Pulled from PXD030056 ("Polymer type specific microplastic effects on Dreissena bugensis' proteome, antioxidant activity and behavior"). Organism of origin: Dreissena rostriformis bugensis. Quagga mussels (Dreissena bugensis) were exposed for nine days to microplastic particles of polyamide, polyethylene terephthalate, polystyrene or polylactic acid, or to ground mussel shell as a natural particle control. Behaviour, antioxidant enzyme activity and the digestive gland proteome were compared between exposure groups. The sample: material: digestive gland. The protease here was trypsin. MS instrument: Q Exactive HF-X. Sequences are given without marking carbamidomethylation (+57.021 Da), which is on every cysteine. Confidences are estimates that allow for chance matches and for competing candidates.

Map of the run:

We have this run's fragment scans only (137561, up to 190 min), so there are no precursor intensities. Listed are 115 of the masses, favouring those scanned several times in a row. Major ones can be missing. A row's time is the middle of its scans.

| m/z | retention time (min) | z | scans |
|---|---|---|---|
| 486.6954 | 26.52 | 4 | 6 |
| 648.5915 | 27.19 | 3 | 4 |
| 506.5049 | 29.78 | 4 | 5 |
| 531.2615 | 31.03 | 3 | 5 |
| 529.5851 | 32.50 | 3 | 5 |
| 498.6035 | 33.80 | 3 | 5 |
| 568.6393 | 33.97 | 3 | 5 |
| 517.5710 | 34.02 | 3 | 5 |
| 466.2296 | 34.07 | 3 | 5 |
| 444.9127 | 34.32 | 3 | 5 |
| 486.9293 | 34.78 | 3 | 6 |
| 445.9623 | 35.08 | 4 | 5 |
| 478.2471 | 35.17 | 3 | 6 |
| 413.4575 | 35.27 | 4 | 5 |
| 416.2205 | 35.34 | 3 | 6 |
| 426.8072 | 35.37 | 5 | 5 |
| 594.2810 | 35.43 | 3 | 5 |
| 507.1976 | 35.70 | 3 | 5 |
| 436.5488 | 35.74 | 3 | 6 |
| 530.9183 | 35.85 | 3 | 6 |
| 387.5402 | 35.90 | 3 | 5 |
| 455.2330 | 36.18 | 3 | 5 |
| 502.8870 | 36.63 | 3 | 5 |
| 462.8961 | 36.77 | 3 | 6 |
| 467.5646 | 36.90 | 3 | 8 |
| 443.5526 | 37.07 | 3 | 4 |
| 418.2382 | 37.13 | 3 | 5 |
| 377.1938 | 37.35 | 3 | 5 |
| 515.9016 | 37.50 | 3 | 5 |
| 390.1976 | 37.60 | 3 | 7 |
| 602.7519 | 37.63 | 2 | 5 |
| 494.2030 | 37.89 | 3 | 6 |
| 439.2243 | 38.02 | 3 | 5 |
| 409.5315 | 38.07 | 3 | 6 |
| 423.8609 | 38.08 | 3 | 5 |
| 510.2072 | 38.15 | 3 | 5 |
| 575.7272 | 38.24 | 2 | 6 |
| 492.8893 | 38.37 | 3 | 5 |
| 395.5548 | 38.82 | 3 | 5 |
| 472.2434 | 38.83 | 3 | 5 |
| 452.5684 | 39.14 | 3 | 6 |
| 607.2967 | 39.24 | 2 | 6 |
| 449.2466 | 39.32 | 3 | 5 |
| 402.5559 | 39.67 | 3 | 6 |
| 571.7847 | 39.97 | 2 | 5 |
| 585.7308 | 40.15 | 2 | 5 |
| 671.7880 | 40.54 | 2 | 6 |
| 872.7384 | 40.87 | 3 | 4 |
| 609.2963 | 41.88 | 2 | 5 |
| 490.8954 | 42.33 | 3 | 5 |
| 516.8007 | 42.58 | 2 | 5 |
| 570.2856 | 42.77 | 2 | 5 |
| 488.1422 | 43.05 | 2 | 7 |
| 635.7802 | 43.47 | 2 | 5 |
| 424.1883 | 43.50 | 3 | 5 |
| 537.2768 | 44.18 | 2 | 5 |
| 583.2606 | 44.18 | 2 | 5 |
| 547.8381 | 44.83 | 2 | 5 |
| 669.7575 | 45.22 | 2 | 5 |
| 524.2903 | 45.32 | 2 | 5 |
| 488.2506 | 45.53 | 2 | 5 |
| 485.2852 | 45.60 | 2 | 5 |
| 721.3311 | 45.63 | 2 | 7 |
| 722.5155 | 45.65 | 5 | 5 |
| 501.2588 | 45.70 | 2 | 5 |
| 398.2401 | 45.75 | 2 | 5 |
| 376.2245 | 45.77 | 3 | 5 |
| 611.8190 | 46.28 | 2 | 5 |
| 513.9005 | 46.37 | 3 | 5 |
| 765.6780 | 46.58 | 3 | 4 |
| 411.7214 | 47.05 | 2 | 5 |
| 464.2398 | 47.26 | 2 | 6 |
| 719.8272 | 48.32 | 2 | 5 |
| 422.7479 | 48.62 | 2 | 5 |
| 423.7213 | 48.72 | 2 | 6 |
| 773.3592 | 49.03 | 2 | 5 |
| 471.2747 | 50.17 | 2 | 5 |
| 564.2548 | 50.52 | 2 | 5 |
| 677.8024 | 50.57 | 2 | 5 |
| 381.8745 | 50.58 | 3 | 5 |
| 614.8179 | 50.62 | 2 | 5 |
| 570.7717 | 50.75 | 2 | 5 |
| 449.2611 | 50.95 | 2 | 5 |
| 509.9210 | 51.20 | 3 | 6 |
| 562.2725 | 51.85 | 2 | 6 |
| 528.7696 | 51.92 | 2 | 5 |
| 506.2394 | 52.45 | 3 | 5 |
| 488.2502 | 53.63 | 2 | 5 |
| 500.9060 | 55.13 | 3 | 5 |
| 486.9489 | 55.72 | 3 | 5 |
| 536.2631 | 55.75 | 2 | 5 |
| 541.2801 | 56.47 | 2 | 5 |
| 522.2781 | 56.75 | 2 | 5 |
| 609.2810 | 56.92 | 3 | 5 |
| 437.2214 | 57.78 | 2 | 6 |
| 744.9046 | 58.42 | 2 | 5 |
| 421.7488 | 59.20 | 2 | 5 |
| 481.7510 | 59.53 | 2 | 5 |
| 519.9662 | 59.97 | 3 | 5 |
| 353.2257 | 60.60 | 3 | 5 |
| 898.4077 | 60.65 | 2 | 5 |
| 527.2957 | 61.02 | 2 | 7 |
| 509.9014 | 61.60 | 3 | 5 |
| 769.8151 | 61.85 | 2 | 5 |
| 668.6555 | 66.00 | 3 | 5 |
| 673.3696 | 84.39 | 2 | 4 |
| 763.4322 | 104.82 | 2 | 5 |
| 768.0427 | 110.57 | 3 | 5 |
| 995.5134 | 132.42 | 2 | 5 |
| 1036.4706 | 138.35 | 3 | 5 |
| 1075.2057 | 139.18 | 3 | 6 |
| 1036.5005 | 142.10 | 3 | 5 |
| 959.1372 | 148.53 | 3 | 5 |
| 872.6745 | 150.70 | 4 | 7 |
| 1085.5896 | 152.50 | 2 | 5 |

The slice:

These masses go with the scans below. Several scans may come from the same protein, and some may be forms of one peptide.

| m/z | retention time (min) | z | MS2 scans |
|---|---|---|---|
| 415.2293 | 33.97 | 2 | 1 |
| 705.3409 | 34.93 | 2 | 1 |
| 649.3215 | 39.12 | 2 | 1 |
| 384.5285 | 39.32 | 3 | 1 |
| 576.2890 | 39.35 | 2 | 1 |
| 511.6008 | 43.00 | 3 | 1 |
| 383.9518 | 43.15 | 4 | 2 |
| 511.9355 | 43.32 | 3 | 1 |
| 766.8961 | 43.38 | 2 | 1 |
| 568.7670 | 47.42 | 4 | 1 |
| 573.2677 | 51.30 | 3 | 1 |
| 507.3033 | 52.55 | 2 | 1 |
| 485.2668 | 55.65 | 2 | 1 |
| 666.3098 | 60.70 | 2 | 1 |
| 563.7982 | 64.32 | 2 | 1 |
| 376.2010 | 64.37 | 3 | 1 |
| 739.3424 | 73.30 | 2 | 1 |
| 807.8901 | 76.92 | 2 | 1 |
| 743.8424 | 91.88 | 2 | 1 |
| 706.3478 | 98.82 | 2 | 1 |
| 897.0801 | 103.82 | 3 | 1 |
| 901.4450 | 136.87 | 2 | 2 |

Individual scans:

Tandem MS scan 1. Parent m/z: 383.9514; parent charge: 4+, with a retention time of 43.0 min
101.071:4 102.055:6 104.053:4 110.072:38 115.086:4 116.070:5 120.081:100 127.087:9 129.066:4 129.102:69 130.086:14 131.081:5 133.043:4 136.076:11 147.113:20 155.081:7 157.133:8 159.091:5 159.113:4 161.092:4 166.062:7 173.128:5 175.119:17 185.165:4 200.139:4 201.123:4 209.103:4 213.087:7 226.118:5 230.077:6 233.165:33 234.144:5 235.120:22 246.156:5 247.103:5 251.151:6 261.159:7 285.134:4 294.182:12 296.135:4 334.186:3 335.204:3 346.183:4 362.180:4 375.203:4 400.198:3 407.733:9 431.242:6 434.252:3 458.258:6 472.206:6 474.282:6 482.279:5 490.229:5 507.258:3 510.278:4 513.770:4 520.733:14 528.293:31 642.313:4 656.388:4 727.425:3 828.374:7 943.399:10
Suggested sequence: FINDQTSAKPHFK [confident]
From: Citrate transport protein (DPMN_001272, A0A9D4ML44, Dreissena polymorpha)
Annotation:
  120.081 Imm-F
  129.102 y1-H2O
  110.072 Imm-H
  233.165 a2
  528.293 y4
  235.120 int(PH)
  147.113 y1
  130.086 y1-NH3
  294.182 y2
  407.733 y7^2
  261.159 b2
  230.077 int(ND)
  431.242 y3
  458.258 y8^2
  490.229 b4
  200.139 int(AK)
  285.134 int(HF)
  375.203 b3
  656.388 y5
  513.770 y9-NH3^2
  101.071 Imm-Q
  727.425 y6
  434.252 int(AKPH)

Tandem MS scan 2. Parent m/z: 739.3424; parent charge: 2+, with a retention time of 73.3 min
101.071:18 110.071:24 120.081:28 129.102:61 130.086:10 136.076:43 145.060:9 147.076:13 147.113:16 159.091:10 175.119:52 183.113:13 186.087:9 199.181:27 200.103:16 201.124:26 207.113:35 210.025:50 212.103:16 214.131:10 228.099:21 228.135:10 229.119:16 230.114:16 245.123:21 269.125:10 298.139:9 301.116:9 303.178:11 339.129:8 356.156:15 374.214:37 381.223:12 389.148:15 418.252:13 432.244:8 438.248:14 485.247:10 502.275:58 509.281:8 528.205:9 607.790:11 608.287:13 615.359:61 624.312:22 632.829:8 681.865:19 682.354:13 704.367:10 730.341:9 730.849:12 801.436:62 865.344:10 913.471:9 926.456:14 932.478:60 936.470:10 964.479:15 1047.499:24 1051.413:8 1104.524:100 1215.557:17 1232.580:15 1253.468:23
Suggested sequence: unidentified

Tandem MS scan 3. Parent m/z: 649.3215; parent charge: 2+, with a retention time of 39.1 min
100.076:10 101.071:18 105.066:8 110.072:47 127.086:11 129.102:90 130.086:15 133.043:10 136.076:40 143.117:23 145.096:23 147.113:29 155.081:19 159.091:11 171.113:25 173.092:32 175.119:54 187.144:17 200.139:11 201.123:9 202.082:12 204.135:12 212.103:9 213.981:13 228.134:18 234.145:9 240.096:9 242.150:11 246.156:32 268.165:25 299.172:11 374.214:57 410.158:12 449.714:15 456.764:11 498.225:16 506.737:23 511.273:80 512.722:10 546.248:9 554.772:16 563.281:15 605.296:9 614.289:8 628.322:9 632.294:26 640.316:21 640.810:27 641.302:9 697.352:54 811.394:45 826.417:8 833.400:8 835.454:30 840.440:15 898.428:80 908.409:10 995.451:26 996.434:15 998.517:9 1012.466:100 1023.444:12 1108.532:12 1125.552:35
Suggested sequence: ATLNSNWHQAR [confident]
From: Uncharacterized protein (DPMN_064099, A0A9D4CC58, Dreissena polymorpha)
Annotation:
  1012.466 y8
  898.428 y7
  511.273 y4
  374.214 y3
  697.352 y5
  175.119 y1
  110.072 Imm-H
  811.394 y6
  1125.552 y9
  173.092 b2
  246.156 y2
  640.810 parent-NH3^2
  995.451 y8-NH3
  268.165 b3-H2O
  145.096 a2
  506.737 y8^2
  640.316 parent-H2O^2
  155.081 b2-H2O
  101.071 Imm-Q
  228.134 int(LN)
  554.772 y9-NH3^2
  498.225 y8-NH3^2
  449.714 y7^2
  563.281 y9^2
  1108.532 y9-NH3
  202.082 int(NS)
  200.139 int(LN-CO)
  159.091 Imm-W
  605.296 y10-NH3^2

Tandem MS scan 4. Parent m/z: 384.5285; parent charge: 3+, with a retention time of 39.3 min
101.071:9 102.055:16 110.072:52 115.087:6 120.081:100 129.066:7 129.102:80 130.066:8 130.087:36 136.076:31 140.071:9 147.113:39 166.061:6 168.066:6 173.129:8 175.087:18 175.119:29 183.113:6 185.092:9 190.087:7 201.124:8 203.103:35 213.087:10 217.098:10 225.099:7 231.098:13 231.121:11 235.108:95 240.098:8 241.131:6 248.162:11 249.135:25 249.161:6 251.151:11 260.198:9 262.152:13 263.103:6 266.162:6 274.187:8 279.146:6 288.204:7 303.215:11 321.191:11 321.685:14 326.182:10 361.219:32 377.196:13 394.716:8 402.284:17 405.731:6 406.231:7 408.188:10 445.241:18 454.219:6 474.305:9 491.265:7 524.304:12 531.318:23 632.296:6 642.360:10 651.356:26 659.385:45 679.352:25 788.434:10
Suggested sequence: DFTEQEVRK [confident]
From: Uncharacterized protein (DPMN_064099, A0A9D4CC58, Dreissena polymorpha)
Annotation:
  120.081 Imm-F
  235.108 a2
  129.102 y1-H2O
  659.385 y5
  147.113 y1
  130.087 y1-NH3
  531.318 y4
  445.241 y7^2
  402.284 y3
  102.055 Imm-E
  321.685 y5-NH3^2
  303.215 y2
  321.191 y5-H2O^2
  642.360 y5-NH3
  788.434 y6
  101.071 Imm-Q
  394.716 y6^2
  263.103 b2

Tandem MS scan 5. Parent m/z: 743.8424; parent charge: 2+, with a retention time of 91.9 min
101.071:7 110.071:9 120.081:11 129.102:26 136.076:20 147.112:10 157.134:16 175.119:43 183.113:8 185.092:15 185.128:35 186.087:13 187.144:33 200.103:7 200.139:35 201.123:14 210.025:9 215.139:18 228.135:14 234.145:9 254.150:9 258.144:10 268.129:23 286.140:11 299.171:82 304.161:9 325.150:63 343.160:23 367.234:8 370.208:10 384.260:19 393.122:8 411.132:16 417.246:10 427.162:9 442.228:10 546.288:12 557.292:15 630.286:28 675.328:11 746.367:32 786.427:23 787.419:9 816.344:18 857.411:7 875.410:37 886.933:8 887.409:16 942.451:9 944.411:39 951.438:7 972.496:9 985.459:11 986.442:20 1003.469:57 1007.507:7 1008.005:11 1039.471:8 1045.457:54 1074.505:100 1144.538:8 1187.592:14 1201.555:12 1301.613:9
Suggested sequence: [Acetyl]-AATGVTGAADYYER [confident]
From: Uncharacterized protein (DPMN_064099, A0A9D4CC58, Dreissena polymorpha)
Annotation:
  325.150 b4-H2O
  1045.457 y9
  175.119 y1
  944.411 y8
  630.286 y4
  343.160 b4
  268.129 b3-H2O
  136.076 Imm-Y
  816.344 y6
  185.092 b2
  1201.555 y11
  286.140 b3
  442.228 b5
  258.144 a3
  304.161 y2
  1144.538 y10
  200.103 int(GAA)
  857.411 b10

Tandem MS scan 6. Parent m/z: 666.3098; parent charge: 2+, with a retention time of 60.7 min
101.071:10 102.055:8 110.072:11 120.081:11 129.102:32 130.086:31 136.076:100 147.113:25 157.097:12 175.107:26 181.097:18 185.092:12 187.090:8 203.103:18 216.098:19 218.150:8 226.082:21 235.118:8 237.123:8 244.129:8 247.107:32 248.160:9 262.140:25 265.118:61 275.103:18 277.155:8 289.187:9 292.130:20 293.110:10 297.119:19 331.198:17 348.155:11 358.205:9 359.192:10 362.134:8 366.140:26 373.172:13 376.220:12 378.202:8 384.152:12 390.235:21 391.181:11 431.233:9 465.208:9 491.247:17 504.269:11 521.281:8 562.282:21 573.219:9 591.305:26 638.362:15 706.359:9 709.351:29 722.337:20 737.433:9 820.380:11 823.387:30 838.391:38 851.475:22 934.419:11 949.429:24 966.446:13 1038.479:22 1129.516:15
Suggested sequence: TTYQEFADQTK [confident]
From: Uncharacterized protein (DPMN_064099, A0A9D4CC58, Dreissena polymorpha)
Annotation:
  136.076 Imm-Y
  838.391 y7
  129.102 y1-H2O
  130.086 y1-NH3
  709.351 y6
  175.107 a2
  147.113 y1
  949.429 y8-NH3
  562.282 y5
  203.103 b2
  491.247 y4
  1129.516 y9
  966.446 y8
  376.220 y3
  185.092 b2-H2O
  820.380 y7-H2O
  120.081 Imm-F
  348.155 b3-H2O
  101.071 Imm-Q
  359.192 y3-NH3
  358.205 y3-H2O
  248.160 y2
  102.055 Imm-E

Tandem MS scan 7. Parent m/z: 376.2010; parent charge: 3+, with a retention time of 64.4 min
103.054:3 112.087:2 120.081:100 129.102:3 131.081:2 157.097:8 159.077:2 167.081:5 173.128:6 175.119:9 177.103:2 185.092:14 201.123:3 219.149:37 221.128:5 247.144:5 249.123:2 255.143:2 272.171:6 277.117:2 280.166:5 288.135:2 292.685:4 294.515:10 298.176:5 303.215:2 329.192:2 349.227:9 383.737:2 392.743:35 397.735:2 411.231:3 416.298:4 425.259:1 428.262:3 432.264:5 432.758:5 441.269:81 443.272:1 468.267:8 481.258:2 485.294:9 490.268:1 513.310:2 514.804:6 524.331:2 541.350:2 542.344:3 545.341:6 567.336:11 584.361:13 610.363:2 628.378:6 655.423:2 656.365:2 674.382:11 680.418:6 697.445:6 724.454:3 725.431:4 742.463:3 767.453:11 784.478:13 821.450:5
Suggested sequence: FGTFEELKR [confident]
From: Citrate transport protein (DPMN_001272, A0A9D4ML44, Dreissena polymorpha)
Annotation:
  120.081 Imm-F
  674.382 y5
  175.119 y1
  545.341 y4
  821.450 y6
  416.298 y3
  411.231 y6^2
  288.135 b3-H2O
  303.215 y2
  481.258 y8-H2O^2
  112.087 Imm-R-NH3
  656.365 y5-H2O
  177.103 a2
  490.268 y8^2

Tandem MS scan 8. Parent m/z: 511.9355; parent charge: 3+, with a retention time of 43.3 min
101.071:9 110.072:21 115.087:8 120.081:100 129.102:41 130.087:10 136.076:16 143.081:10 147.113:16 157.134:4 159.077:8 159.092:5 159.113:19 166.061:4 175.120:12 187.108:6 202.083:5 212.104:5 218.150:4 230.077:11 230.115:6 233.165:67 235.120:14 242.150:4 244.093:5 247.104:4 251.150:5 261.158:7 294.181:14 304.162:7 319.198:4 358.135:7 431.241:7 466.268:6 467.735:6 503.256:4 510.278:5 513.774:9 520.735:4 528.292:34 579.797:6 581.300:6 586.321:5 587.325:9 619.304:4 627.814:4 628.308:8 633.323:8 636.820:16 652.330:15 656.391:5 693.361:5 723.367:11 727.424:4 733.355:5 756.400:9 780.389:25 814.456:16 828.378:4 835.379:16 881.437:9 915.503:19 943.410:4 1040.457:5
Suggested sequence: FINDQTSAKPHFK selected as M+1 [confident]
From: Citrate transport protein (DPMN_001272, A0A9D4ML44, Dreissena polymorpha)
Annotation:
  120.081 Imm-F
  233.165 a2
  129.102 y1-H2O
  528.292 y4
  110.072 Imm-H
  915.503 y8
  636.820 y11^2
  147.113 y1
  814.456 y7
  235.120 int(PH)
  294.181 y2
  230.077 int(ND)
  130.087 y1-NH3
  513.774 y9-NH3^2
  101.071 Imm-Q
  628.308 y11-NH3^2
  159.077 int(SA)
  358.135 int(NDQ)
  261.158 b2
  431.241 y3
  579.797 y10^2
  230.115 int(QT)
  656.391 y5
  212.104 int(QT-H2O)
  693.361 y12^2
  202.083 int(ND-CO)
  244.093 int(DQ)
  503.256 b9^2
  727.424 y6
  627.814 y11-H2O^2

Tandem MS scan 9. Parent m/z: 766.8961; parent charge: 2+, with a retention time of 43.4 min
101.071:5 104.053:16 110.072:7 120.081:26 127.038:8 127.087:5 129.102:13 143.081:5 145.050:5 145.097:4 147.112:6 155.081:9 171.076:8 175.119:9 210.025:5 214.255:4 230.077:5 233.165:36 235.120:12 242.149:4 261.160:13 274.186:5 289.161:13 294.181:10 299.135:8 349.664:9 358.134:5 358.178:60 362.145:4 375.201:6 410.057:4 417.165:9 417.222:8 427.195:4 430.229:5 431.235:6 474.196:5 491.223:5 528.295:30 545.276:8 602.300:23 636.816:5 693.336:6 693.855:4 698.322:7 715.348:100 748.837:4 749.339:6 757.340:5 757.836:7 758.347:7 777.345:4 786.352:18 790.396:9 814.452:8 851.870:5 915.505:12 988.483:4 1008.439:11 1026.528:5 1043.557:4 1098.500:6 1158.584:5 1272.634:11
The same neutral mass as scan 1, at another charge and at about the same time. Shared peaks include scan 1's b2, b3, y1, y2, y3 and y4.
Suggested sequence: FINDQTSAKPHFK [confident]
From: Citrate transport protein (DPMN_001272, A0A9D4ML44, Dreissena polymorpha)
Annotation:
  358.178 b3-NH3
  233.165 a2
  528.295 y4
  120.081 Imm-F
  129.102 y1-H2O
  261.160 b2
  915.505 y8
  1272.634 y11
  294.181 y2
  814.452 y7
  110.072 Imm-H
  375.201 b3
  147.112 y1
  431.235 y3
  636.816 y11^2
  101.071 Imm-Q
  1026.528 y9-NH3
  358.134 int(NDQ)
  1158.584 y10
  693.855 b12^2
  988.483 b9-NH3
  1043.557 y9

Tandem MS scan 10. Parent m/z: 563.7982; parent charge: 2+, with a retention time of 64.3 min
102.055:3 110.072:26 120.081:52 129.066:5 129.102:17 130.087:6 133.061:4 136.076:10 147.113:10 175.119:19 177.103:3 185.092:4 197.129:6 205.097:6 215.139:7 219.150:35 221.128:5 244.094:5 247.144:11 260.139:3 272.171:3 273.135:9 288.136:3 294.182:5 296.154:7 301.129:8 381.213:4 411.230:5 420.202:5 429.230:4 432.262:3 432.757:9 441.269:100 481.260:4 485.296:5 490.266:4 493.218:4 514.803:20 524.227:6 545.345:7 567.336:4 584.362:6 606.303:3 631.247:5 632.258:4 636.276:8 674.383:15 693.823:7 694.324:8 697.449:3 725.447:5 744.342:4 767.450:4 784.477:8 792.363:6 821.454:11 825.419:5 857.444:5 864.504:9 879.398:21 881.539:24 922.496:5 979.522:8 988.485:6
The same neutral mass as scan 7, in a different charge state and at about the same time. Shared peaks include scan 7's y1, y4, y5, y6, y6^2 and y8^2.
Suggested sequence: FGTFEELKR [confident]
From: Citrate transport protein (DPMN_001272, A0A9D4ML44, Dreissena polymorpha)
Annotation:
  120.081 Imm-F
  175.119 y1
  674.383 y5
  821.454 y6
  979.522 y8
  545.345 y4
  205.097 b2
  411.230 y6^2
  922.496 y7
  481.260 y8-H2O^2
  490.266 y8^2
  102.055 Imm-E
  177.103 a2
  288.136 b3-H2O

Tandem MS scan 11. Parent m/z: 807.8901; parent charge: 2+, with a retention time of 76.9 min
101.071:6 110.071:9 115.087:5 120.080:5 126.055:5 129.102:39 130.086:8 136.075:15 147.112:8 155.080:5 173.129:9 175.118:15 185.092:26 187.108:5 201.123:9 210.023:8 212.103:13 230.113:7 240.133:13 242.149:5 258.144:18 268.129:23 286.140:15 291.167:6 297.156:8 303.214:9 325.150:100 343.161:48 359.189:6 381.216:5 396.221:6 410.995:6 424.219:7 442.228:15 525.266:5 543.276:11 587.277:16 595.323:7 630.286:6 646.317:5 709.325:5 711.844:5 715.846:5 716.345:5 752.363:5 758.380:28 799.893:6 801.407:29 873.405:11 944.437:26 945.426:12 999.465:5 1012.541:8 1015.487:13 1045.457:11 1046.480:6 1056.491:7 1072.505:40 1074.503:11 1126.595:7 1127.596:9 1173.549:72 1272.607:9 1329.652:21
Compared with scan 5, this peptide measures about 128.10 Da heavier. Shared peaks include that scan's b2, b3, b4 and b5. Moved by the same mass: that scan's y1 to 303.214 (y2 here), y4 to 758.380 (y5 here), y6 to 944.437 (y7 here), y8 to 1072.505 (y9 here), y9 to 1173.549 (y10 here).
Suggested sequence: [Acetyl]-AATGVTGAADYYERK [confident]
From: Uncharacterized protein (DPMN_064099, A0A9D4CC58, Dreissena polymorpha)
Annotation:
  325.150 b4-H2O
  1173.549 y10
  343.161 b4
  1072.505 y9
  129.102 y1-H2O
  758.380 y5
  185.092 b2
  944.437 y7
  268.129 b3-H2O
  1329.652 y12
  258.144 a3
  587.277 y10^2
  442.228 b5
  286.140 b3
  136.075 Imm-Y
  1015.487 y8
  212.103 int(ATG-H2O)
  543.276 b6
  873.405 y6
  201.123 int(VT)
  303.214 y2
  1272.607 y11
  173.129 int(VT-CO)
  147.112 y1
  130.086 y1-NH3
  595.323 y4
  230.113 int(ATG)
  424.219 b5-H2O
  359.189 int(TGVT)
  716.345 y13^2 M+1
  715.846 y13^2
  525.266 b6-H2O

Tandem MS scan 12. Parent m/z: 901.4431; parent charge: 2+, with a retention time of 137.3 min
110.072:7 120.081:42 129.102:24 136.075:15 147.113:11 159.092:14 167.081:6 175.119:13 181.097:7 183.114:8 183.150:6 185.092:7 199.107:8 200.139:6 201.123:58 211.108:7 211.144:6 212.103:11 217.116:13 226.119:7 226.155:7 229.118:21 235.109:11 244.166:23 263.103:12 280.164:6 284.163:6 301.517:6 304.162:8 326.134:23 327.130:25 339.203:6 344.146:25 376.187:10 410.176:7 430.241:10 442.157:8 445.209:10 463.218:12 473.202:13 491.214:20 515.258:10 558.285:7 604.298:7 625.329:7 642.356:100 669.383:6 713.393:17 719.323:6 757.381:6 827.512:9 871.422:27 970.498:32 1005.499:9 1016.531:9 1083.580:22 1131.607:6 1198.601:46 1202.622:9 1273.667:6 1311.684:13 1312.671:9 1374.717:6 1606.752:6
Suggested sequence: EVDFIDIVNDPIQER [probable]
From: Phosphatidylinositol transfer protein N-terminal domain-containing protein (DPMN_026576, A0A9D4LRX1, Dreissena polymorpha)
Annotation:
  642.356 y5
  201.123 a2
  1198.601 y10
  120.081 Imm-F
  970.498 y8
  871.422 y7
  327.130 int(NDP)
  344.146 b3
  326.134 b3-H2O
  1083.580 y9
  229.118 b2
  491.214 b4
  1311.684 y11
  175.119 y1
  473.202 b4-H2O
  463.218 a4
  263.103 int(DF)
  235.109 int(DF-CO)
  376.187 int(DFI)
  304.162 y2
  211.108 b2-H2O
  625.329 y5-NH3
  604.298 b5
  183.150 int(PI-CO)
  719.323 b6
  757.381 y6
  211.144 int(PI)
  339.203 int(PIQ)

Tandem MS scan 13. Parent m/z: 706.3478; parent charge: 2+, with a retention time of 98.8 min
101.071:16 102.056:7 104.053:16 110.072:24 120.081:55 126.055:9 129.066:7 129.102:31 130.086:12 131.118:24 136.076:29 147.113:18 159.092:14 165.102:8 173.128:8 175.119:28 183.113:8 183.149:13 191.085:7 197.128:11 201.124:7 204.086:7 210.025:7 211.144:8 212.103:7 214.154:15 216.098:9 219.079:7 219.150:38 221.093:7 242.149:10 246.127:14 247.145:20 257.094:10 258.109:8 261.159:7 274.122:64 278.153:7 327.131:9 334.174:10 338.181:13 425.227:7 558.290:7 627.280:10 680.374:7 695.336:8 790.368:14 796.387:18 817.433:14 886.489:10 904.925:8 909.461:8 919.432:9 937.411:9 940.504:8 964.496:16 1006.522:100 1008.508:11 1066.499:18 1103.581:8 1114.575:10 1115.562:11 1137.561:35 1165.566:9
Suggested sequence: ICMPLTVEEYR selected as M+1 [probable]
From: Phosphatidylinositol transfer protein N-terminal domain-containing protein (DPMN_026576, A0A9D4LRX1, Dreissena polymorpha)
Annotation:
  1006.522 y8
  274.122 b2
  1137.561 y9
  136.076 Imm-Y
  175.119 y1
  796.387 y6
  104.053 Imm-M
  246.127 a2
  338.181 y2
  909.461 y7
  695.336 y5
  102.056 Imm-E

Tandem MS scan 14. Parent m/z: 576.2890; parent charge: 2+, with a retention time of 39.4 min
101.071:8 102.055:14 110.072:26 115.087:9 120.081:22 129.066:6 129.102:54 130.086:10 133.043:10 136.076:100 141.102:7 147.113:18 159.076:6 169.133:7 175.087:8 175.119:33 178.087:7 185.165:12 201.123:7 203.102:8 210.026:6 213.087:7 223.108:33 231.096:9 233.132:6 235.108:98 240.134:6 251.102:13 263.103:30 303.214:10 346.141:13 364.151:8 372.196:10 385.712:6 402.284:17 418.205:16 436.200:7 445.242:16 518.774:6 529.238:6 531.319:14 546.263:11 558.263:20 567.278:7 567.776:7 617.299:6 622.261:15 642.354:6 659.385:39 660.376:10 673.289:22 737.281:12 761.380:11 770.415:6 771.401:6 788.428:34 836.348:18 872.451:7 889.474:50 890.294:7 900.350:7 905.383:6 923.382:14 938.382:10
The same neutral mass as scan 4, in a different charge state and at about the same time. The peaks in common include that scan's b2, y1, y2, y3, y5, y6 and y7^2.
Suggested sequence: DFTEQEVRK [confident]
From: Uncharacterized protein (DPMN_064099, A0A9D4CC58, Dreissena polymorpha)
Annotation:
  235.108 a2
  129.102 y1-H2O
  889.474 y7
  659.385 y5
  788.428 y6
  263.103 b2
  120.081 Imm-F
  147.113 y1
  402.284 y3
  445.242 y7^2
  102.055 Imm-E
  346.141 b3-H2O
  303.214 y2
  130.086 y1-NH3
  231.096 int(TE)
  364.151 b3
  203.102 int(TE-CO)
  101.071 Imm-Q
  213.087 int(TE-H2O)
  567.776 parent-NH3^2
  567.278 parent-H2O^2
  872.451 y7-NH3
  642.354 y5-NH3
  518.774 y8^2
  771.401 y6-NH3
  770.415 y6-H2O
  385.712 y6-H2O^2

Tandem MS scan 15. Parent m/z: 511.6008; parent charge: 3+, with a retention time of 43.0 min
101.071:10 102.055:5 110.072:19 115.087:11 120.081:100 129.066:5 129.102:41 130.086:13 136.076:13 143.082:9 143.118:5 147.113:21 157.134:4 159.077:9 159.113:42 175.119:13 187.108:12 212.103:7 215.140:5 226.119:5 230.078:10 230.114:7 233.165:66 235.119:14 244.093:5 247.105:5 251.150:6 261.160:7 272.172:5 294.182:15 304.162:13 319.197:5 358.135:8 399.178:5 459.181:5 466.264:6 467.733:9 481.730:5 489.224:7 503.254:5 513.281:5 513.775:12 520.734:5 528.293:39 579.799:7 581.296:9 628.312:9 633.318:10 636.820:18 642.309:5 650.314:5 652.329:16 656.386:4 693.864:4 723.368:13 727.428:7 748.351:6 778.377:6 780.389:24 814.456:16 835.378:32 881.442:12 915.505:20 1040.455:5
Same neutral mass as scan 9, in a different charge state and at about the same time. The peaks in common include scan 9's b2, y1, y2, y4, y7, y8 and y11^2.
Suggested sequence: FINDQTSAKPHFK [confident]
From: Citrate transport protein (DPMN_001272, A0A9D4ML44, Dreissena polymorpha)
Annotation:
  120.081 Imm-F
  233.165 a2
  129.102 y1-H2O
  528.293 y4
  147.113 y1
  915.505 y8
  110.072 Imm-H
  636.820 y11^2
  814.456 y7
  294.182 y2
  235.119 int(PH)
  130.086 y1-NH3
  513.775 y9-NH3^2
  101.071 Imm-Q
  230.078 int(ND)
  628.312 y11-NH3^2
  159.077 int(SA)
  358.135 int(NDQ)
  261.160 b2
  230.114 int(QT)
  212.103 int(QT-H2O)
  579.799 y10^2
  727.428 y6
  503.254 b9^2
  513.281 y9-H2O^2
  459.181 int(NDQT)
  244.093 int(DQ)
  656.386 y5
Apparently also in the isolation window: AATGAADFTAK [z=2] - b2 143.082, y3 319.197, y4 466.264, y5 581.296, y6 652.329, y7 723.368, y8 780.389, y9 881.442

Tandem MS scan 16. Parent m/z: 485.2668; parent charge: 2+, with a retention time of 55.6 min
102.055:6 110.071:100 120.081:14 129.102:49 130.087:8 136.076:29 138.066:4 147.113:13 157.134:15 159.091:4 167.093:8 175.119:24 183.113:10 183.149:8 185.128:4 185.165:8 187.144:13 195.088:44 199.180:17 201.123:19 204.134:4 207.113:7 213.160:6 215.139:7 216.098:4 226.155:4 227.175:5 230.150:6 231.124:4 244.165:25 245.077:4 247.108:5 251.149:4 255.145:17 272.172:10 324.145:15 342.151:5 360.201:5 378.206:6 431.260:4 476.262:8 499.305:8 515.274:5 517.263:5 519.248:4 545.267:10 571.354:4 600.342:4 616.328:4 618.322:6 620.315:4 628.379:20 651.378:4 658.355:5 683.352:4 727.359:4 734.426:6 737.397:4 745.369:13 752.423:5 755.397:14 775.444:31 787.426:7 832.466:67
Suggested sequence: HGFGSVLPR [confident]
From: Uncharacterized protein (DPMN_064099, A0A9D4CC58, Dreissena polymorpha)
Annotation:
  110.071 Imm-H
  832.466 y8
  195.088 b2
  775.444 y7
  175.119 y1
  628.379 y6
  255.145 y2-NH3
  324.145 b3-H2O
  120.081 Imm-F
  272.172 y2
  167.093 a2
  185.165 int(VL-CO)
  476.262 parent-H2O^2
  213.160 int(VL)
  342.151 b3
  571.354 y5

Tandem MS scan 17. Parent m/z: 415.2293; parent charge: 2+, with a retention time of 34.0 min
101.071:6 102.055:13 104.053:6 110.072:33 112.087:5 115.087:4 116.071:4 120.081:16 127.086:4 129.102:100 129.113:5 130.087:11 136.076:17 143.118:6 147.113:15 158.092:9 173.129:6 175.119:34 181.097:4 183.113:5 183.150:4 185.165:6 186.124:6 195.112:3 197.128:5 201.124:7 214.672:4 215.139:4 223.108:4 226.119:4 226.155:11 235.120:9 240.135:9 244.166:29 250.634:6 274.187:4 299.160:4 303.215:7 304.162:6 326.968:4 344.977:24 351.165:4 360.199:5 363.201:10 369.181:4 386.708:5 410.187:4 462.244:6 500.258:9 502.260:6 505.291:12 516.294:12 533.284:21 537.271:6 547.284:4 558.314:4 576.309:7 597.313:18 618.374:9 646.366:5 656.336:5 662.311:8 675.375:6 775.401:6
Suggested sequence: no confident match

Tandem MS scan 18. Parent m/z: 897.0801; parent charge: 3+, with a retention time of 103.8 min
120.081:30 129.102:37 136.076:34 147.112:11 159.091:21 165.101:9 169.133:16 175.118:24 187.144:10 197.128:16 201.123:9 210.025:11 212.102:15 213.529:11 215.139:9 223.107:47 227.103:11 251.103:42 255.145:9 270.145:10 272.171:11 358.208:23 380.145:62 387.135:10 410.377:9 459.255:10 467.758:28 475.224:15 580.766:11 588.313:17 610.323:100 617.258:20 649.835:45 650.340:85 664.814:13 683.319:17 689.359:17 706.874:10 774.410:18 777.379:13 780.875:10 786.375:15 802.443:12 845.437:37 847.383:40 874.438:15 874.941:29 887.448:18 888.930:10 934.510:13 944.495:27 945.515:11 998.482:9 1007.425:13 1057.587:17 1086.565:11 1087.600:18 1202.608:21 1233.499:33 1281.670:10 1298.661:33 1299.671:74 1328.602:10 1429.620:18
Suggested sequence: SDFKPPNPNYVPVPECPPDFEDK selected as M+1 [probable]
From: Uncharacterized protein (DPMN_064099, A0A9D4CC58, Dreissena polymorpha)
Annotation:
  847.383 y7
  129.102 y1-H2O
  136.076 Imm-Y
  1233.499 y10
  120.081 Imm-F
  617.258 y10^2
  1429.620 y12
  786.375 b7
  1007.425 y8
  147.112 y1
  580.766 b10^2

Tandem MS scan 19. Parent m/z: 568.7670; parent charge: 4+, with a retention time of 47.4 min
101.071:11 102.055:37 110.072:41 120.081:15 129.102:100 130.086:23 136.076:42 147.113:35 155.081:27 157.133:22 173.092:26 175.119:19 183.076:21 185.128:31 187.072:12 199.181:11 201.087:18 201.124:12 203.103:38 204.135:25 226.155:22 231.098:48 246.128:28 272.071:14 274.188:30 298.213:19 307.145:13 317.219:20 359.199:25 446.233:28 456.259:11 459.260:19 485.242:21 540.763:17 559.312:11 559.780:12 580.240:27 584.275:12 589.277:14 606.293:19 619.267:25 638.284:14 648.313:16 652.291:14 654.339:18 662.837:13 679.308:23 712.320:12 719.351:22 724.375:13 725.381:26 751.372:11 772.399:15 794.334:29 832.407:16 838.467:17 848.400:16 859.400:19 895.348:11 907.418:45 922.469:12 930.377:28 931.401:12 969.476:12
Suggested sequence: EAEPKDYDLNQHDERDLGK [confident]
From: Uncharacterized protein (DPMN_064099, A0A9D4CC58, Dreissena polymorpha)
Annotation:
  129.102 y1-H2O
  136.076 Imm-Y
  110.072 Imm-H
  102.055 a1
  147.113 y1
  930.377 b8-H2O
  173.092 a2
  204.135 y2
  359.199 y6^2
  130.086 y1-NH3
  485.242 y8^2
  183.076 b2-H2O
  317.219 y3
  606.293 y10^2
  859.400 y14^2
  201.087 b2
  540.763 y9-NH3^2
  648.313 y16^3
  652.291 b11^2
  662.837 y11^2
  969.476 y8
  101.071 Imm-Q
Apparently also in the isolation window: TELDVSGECK [z=2] - b2 231.098, y2 307.145, y5 580.240, y6 679.308, y7 794.334, y8 907.418

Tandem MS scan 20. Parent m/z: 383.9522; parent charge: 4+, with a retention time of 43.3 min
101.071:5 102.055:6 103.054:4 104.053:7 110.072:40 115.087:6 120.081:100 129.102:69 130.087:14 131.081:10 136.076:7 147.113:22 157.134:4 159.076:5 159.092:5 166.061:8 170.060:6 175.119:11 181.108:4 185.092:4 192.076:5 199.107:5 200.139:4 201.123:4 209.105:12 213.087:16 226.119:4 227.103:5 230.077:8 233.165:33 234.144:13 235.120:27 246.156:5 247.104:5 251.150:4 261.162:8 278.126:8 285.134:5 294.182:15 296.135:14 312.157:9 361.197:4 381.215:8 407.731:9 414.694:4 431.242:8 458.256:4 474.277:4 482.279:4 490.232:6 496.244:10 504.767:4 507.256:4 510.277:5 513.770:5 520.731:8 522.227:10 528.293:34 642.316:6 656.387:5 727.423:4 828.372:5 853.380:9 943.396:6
The same neutral mass as scan 15, in a different charge state and at about the same time. Recurring here: scan 15's b2, y1, y2, y4, y5 and y6.
Suggested sequence: FINDQTSAKPHFK [confident]
From: Citrate transport protein (DPMN_001272, A0A9D4ML44, Dreissena polymorpha)
Annotation:
  120.081 Imm-F
  129.102 y1-H2O
  110.072 Imm-H
  528.293 y4
  233.165 a2
  235.120 int(PH)
  147.113 y1
  294.182 y2
  130.087 y1-NH3
  131.081 int(SA-CO)
  407.731 y7^2
  230.077 int(ND)
  261.162 b2
  431.242 y3
  490.232 b4
  285.134 int(HF)
  513.770 y9-NH3^2
  101.071 Imm-Q
  159.076 int(SA)
  656.387 y5
  727.423 y6
  200.139 int(AK)
  458.256 y8^2

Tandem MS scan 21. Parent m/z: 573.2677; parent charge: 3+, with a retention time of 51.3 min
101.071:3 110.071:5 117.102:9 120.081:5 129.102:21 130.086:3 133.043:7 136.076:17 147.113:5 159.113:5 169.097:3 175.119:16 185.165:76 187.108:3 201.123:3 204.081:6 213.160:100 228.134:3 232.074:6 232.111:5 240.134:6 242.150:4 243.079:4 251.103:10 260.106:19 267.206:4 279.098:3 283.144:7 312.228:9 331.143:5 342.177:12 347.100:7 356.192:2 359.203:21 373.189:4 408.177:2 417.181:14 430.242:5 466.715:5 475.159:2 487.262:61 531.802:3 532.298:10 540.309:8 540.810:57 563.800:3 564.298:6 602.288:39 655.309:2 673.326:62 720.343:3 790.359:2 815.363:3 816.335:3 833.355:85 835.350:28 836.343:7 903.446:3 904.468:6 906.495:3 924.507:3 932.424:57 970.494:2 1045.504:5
Suggested sequence: unassigned
Some peaks fit a peptide that may have been co-isolated: VLVCADGAPSR [z=2] - y1 175.119, b2 213.160, b3 312.228, y3 359.203, y4 430.242, y5 487.262, y6 602.288, y7 673.326, y8 833.355, y9 932.424, y10 1045.504

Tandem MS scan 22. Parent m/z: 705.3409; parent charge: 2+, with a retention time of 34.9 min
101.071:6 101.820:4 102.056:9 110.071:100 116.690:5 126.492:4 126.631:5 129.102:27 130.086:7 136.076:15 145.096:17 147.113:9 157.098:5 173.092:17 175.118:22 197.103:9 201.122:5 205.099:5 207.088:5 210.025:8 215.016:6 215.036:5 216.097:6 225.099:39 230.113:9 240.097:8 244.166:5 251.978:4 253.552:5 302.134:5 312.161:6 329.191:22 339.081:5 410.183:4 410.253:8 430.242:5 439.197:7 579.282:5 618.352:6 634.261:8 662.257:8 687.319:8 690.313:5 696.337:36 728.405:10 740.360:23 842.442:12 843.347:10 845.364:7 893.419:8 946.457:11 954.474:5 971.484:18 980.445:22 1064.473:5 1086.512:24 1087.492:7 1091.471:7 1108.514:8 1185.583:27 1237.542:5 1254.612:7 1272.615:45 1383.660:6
Suggested sequence: no confident match

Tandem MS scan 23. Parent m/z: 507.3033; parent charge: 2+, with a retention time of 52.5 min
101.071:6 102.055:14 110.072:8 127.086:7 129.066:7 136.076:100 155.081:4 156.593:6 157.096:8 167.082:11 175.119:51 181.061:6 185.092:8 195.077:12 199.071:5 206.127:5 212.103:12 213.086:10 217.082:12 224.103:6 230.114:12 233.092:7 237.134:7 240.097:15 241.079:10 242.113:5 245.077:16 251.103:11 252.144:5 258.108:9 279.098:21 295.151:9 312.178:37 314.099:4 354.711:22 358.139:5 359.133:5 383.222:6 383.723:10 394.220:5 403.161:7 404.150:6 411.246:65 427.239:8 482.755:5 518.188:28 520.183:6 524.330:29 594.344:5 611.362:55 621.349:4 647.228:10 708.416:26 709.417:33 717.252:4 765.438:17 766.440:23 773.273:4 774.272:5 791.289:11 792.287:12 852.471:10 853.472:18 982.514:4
Suggested sequence: not identified
Some peaks fit a peptide that may have been co-isolated: QEYDESGPSIVHR [z=3] - y1 175.119, b2 258.108, y2 312.178, y3 411.246, y4 524.330, y5 611.362, y6 708.416, y7 765.438, y8 852.471

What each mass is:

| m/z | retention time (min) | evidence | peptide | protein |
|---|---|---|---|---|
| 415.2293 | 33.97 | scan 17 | not assigned | - |
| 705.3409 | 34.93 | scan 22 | not assigned | - |
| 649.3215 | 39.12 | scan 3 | ATLNSNWHQAR | Uncharacterized protein (A0A9D4CC58) |
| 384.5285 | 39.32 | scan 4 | DFTEQEVRK | Uncharacterized protein (A0A9D4CC58) |
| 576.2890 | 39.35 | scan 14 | DFTEQEVRK | Uncharacterized protein (A0A9D4CC58) |
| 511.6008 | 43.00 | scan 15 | FINDQTSAKPHFK | Citrate transport protein (A0A9D4ML44) |
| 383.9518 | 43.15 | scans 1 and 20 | FINDQTSAKPHFK | Citrate transport protein (A0A9D4ML44) |
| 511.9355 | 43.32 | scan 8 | FINDQTSAKPHFK selected as M+1 | Citrate transport protein (A0A9D4ML44) |
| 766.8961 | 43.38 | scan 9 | FINDQTSAKPHFK | Citrate transport protein (A0A9D4ML44) |
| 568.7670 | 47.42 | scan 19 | EAEPKDYDLNQHDERDLGK | Uncharacterized protein (A0A9D4CC58) |
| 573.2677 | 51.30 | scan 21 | not assigned | - |
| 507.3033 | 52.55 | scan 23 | not assigned | - |
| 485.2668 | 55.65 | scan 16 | HGFGSVLPR | Uncharacterized protein (A0A9D4CC58) |
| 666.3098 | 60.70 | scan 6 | TTYQEFADQTK | Uncharacterized protein (A0A9D4CC58) |
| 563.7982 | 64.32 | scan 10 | FGTFEELKR | Citrate transport protein (A0A9D4ML44) |
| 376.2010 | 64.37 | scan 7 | FGTFEELKR | Citrate transport protein (A0A9D4ML44) |
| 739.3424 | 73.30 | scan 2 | not assigned | - |
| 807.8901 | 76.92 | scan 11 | [Acetyl]-AATGVTGAADYYERK | Uncharacterized protein (A0A9D4CC58) |
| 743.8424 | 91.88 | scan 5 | [Acetyl]-AATGVTGAADYYER | Uncharacterized protein (A0A9D4CC58) |
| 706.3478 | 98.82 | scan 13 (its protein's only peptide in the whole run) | ICMPLTVEEYR selected as M+1 | Phosphatidylinositol transfer protein N-terminal domain-containing protein (A0A9D4LRX1) (rests on one peptide) |
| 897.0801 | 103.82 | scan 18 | SDFKPPNPNYVPVPECPPDFEDK selected as M+1 | Uncharacterized protein (A0A9D4CC58) |
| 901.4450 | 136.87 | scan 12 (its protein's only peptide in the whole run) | EVDFIDIVNDPIQER | Phosphatidylinositol transfer protein N-terminal domain-containing protein (A0A9D4LRX1) (rests on one peptide) |

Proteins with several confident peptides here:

- Scans 1, 7, 8, 9, 10, 15 and 20: 2 peptides of Citrate transport protein (DPMN_001272, A0A9D4ML44, Dreissena polymorpha). These scans cover residues 1-9 and 49-61 of its 209 residues.
- Scans 3, 4, 5, 6, 11, 14, 16, 18 and 19: 8 peptides of Uncharacterized protein (DPMN_064099, A0A9D4CC58, Dreissena polymorpha). These scans cover residues 2-16, 31-60, 77-87, 91-99, 121-129 and 145-167 of its 219 residues.
- Scans 12 and 13: 2 peptides of Phosphatidylinositol transfer protein N-terminal domain-containing protein (DPMN_026576, A0A9D4LRX1, Dreissena polymorpha). These scans cover residues 8-18 and 135-149 of its 263 residues.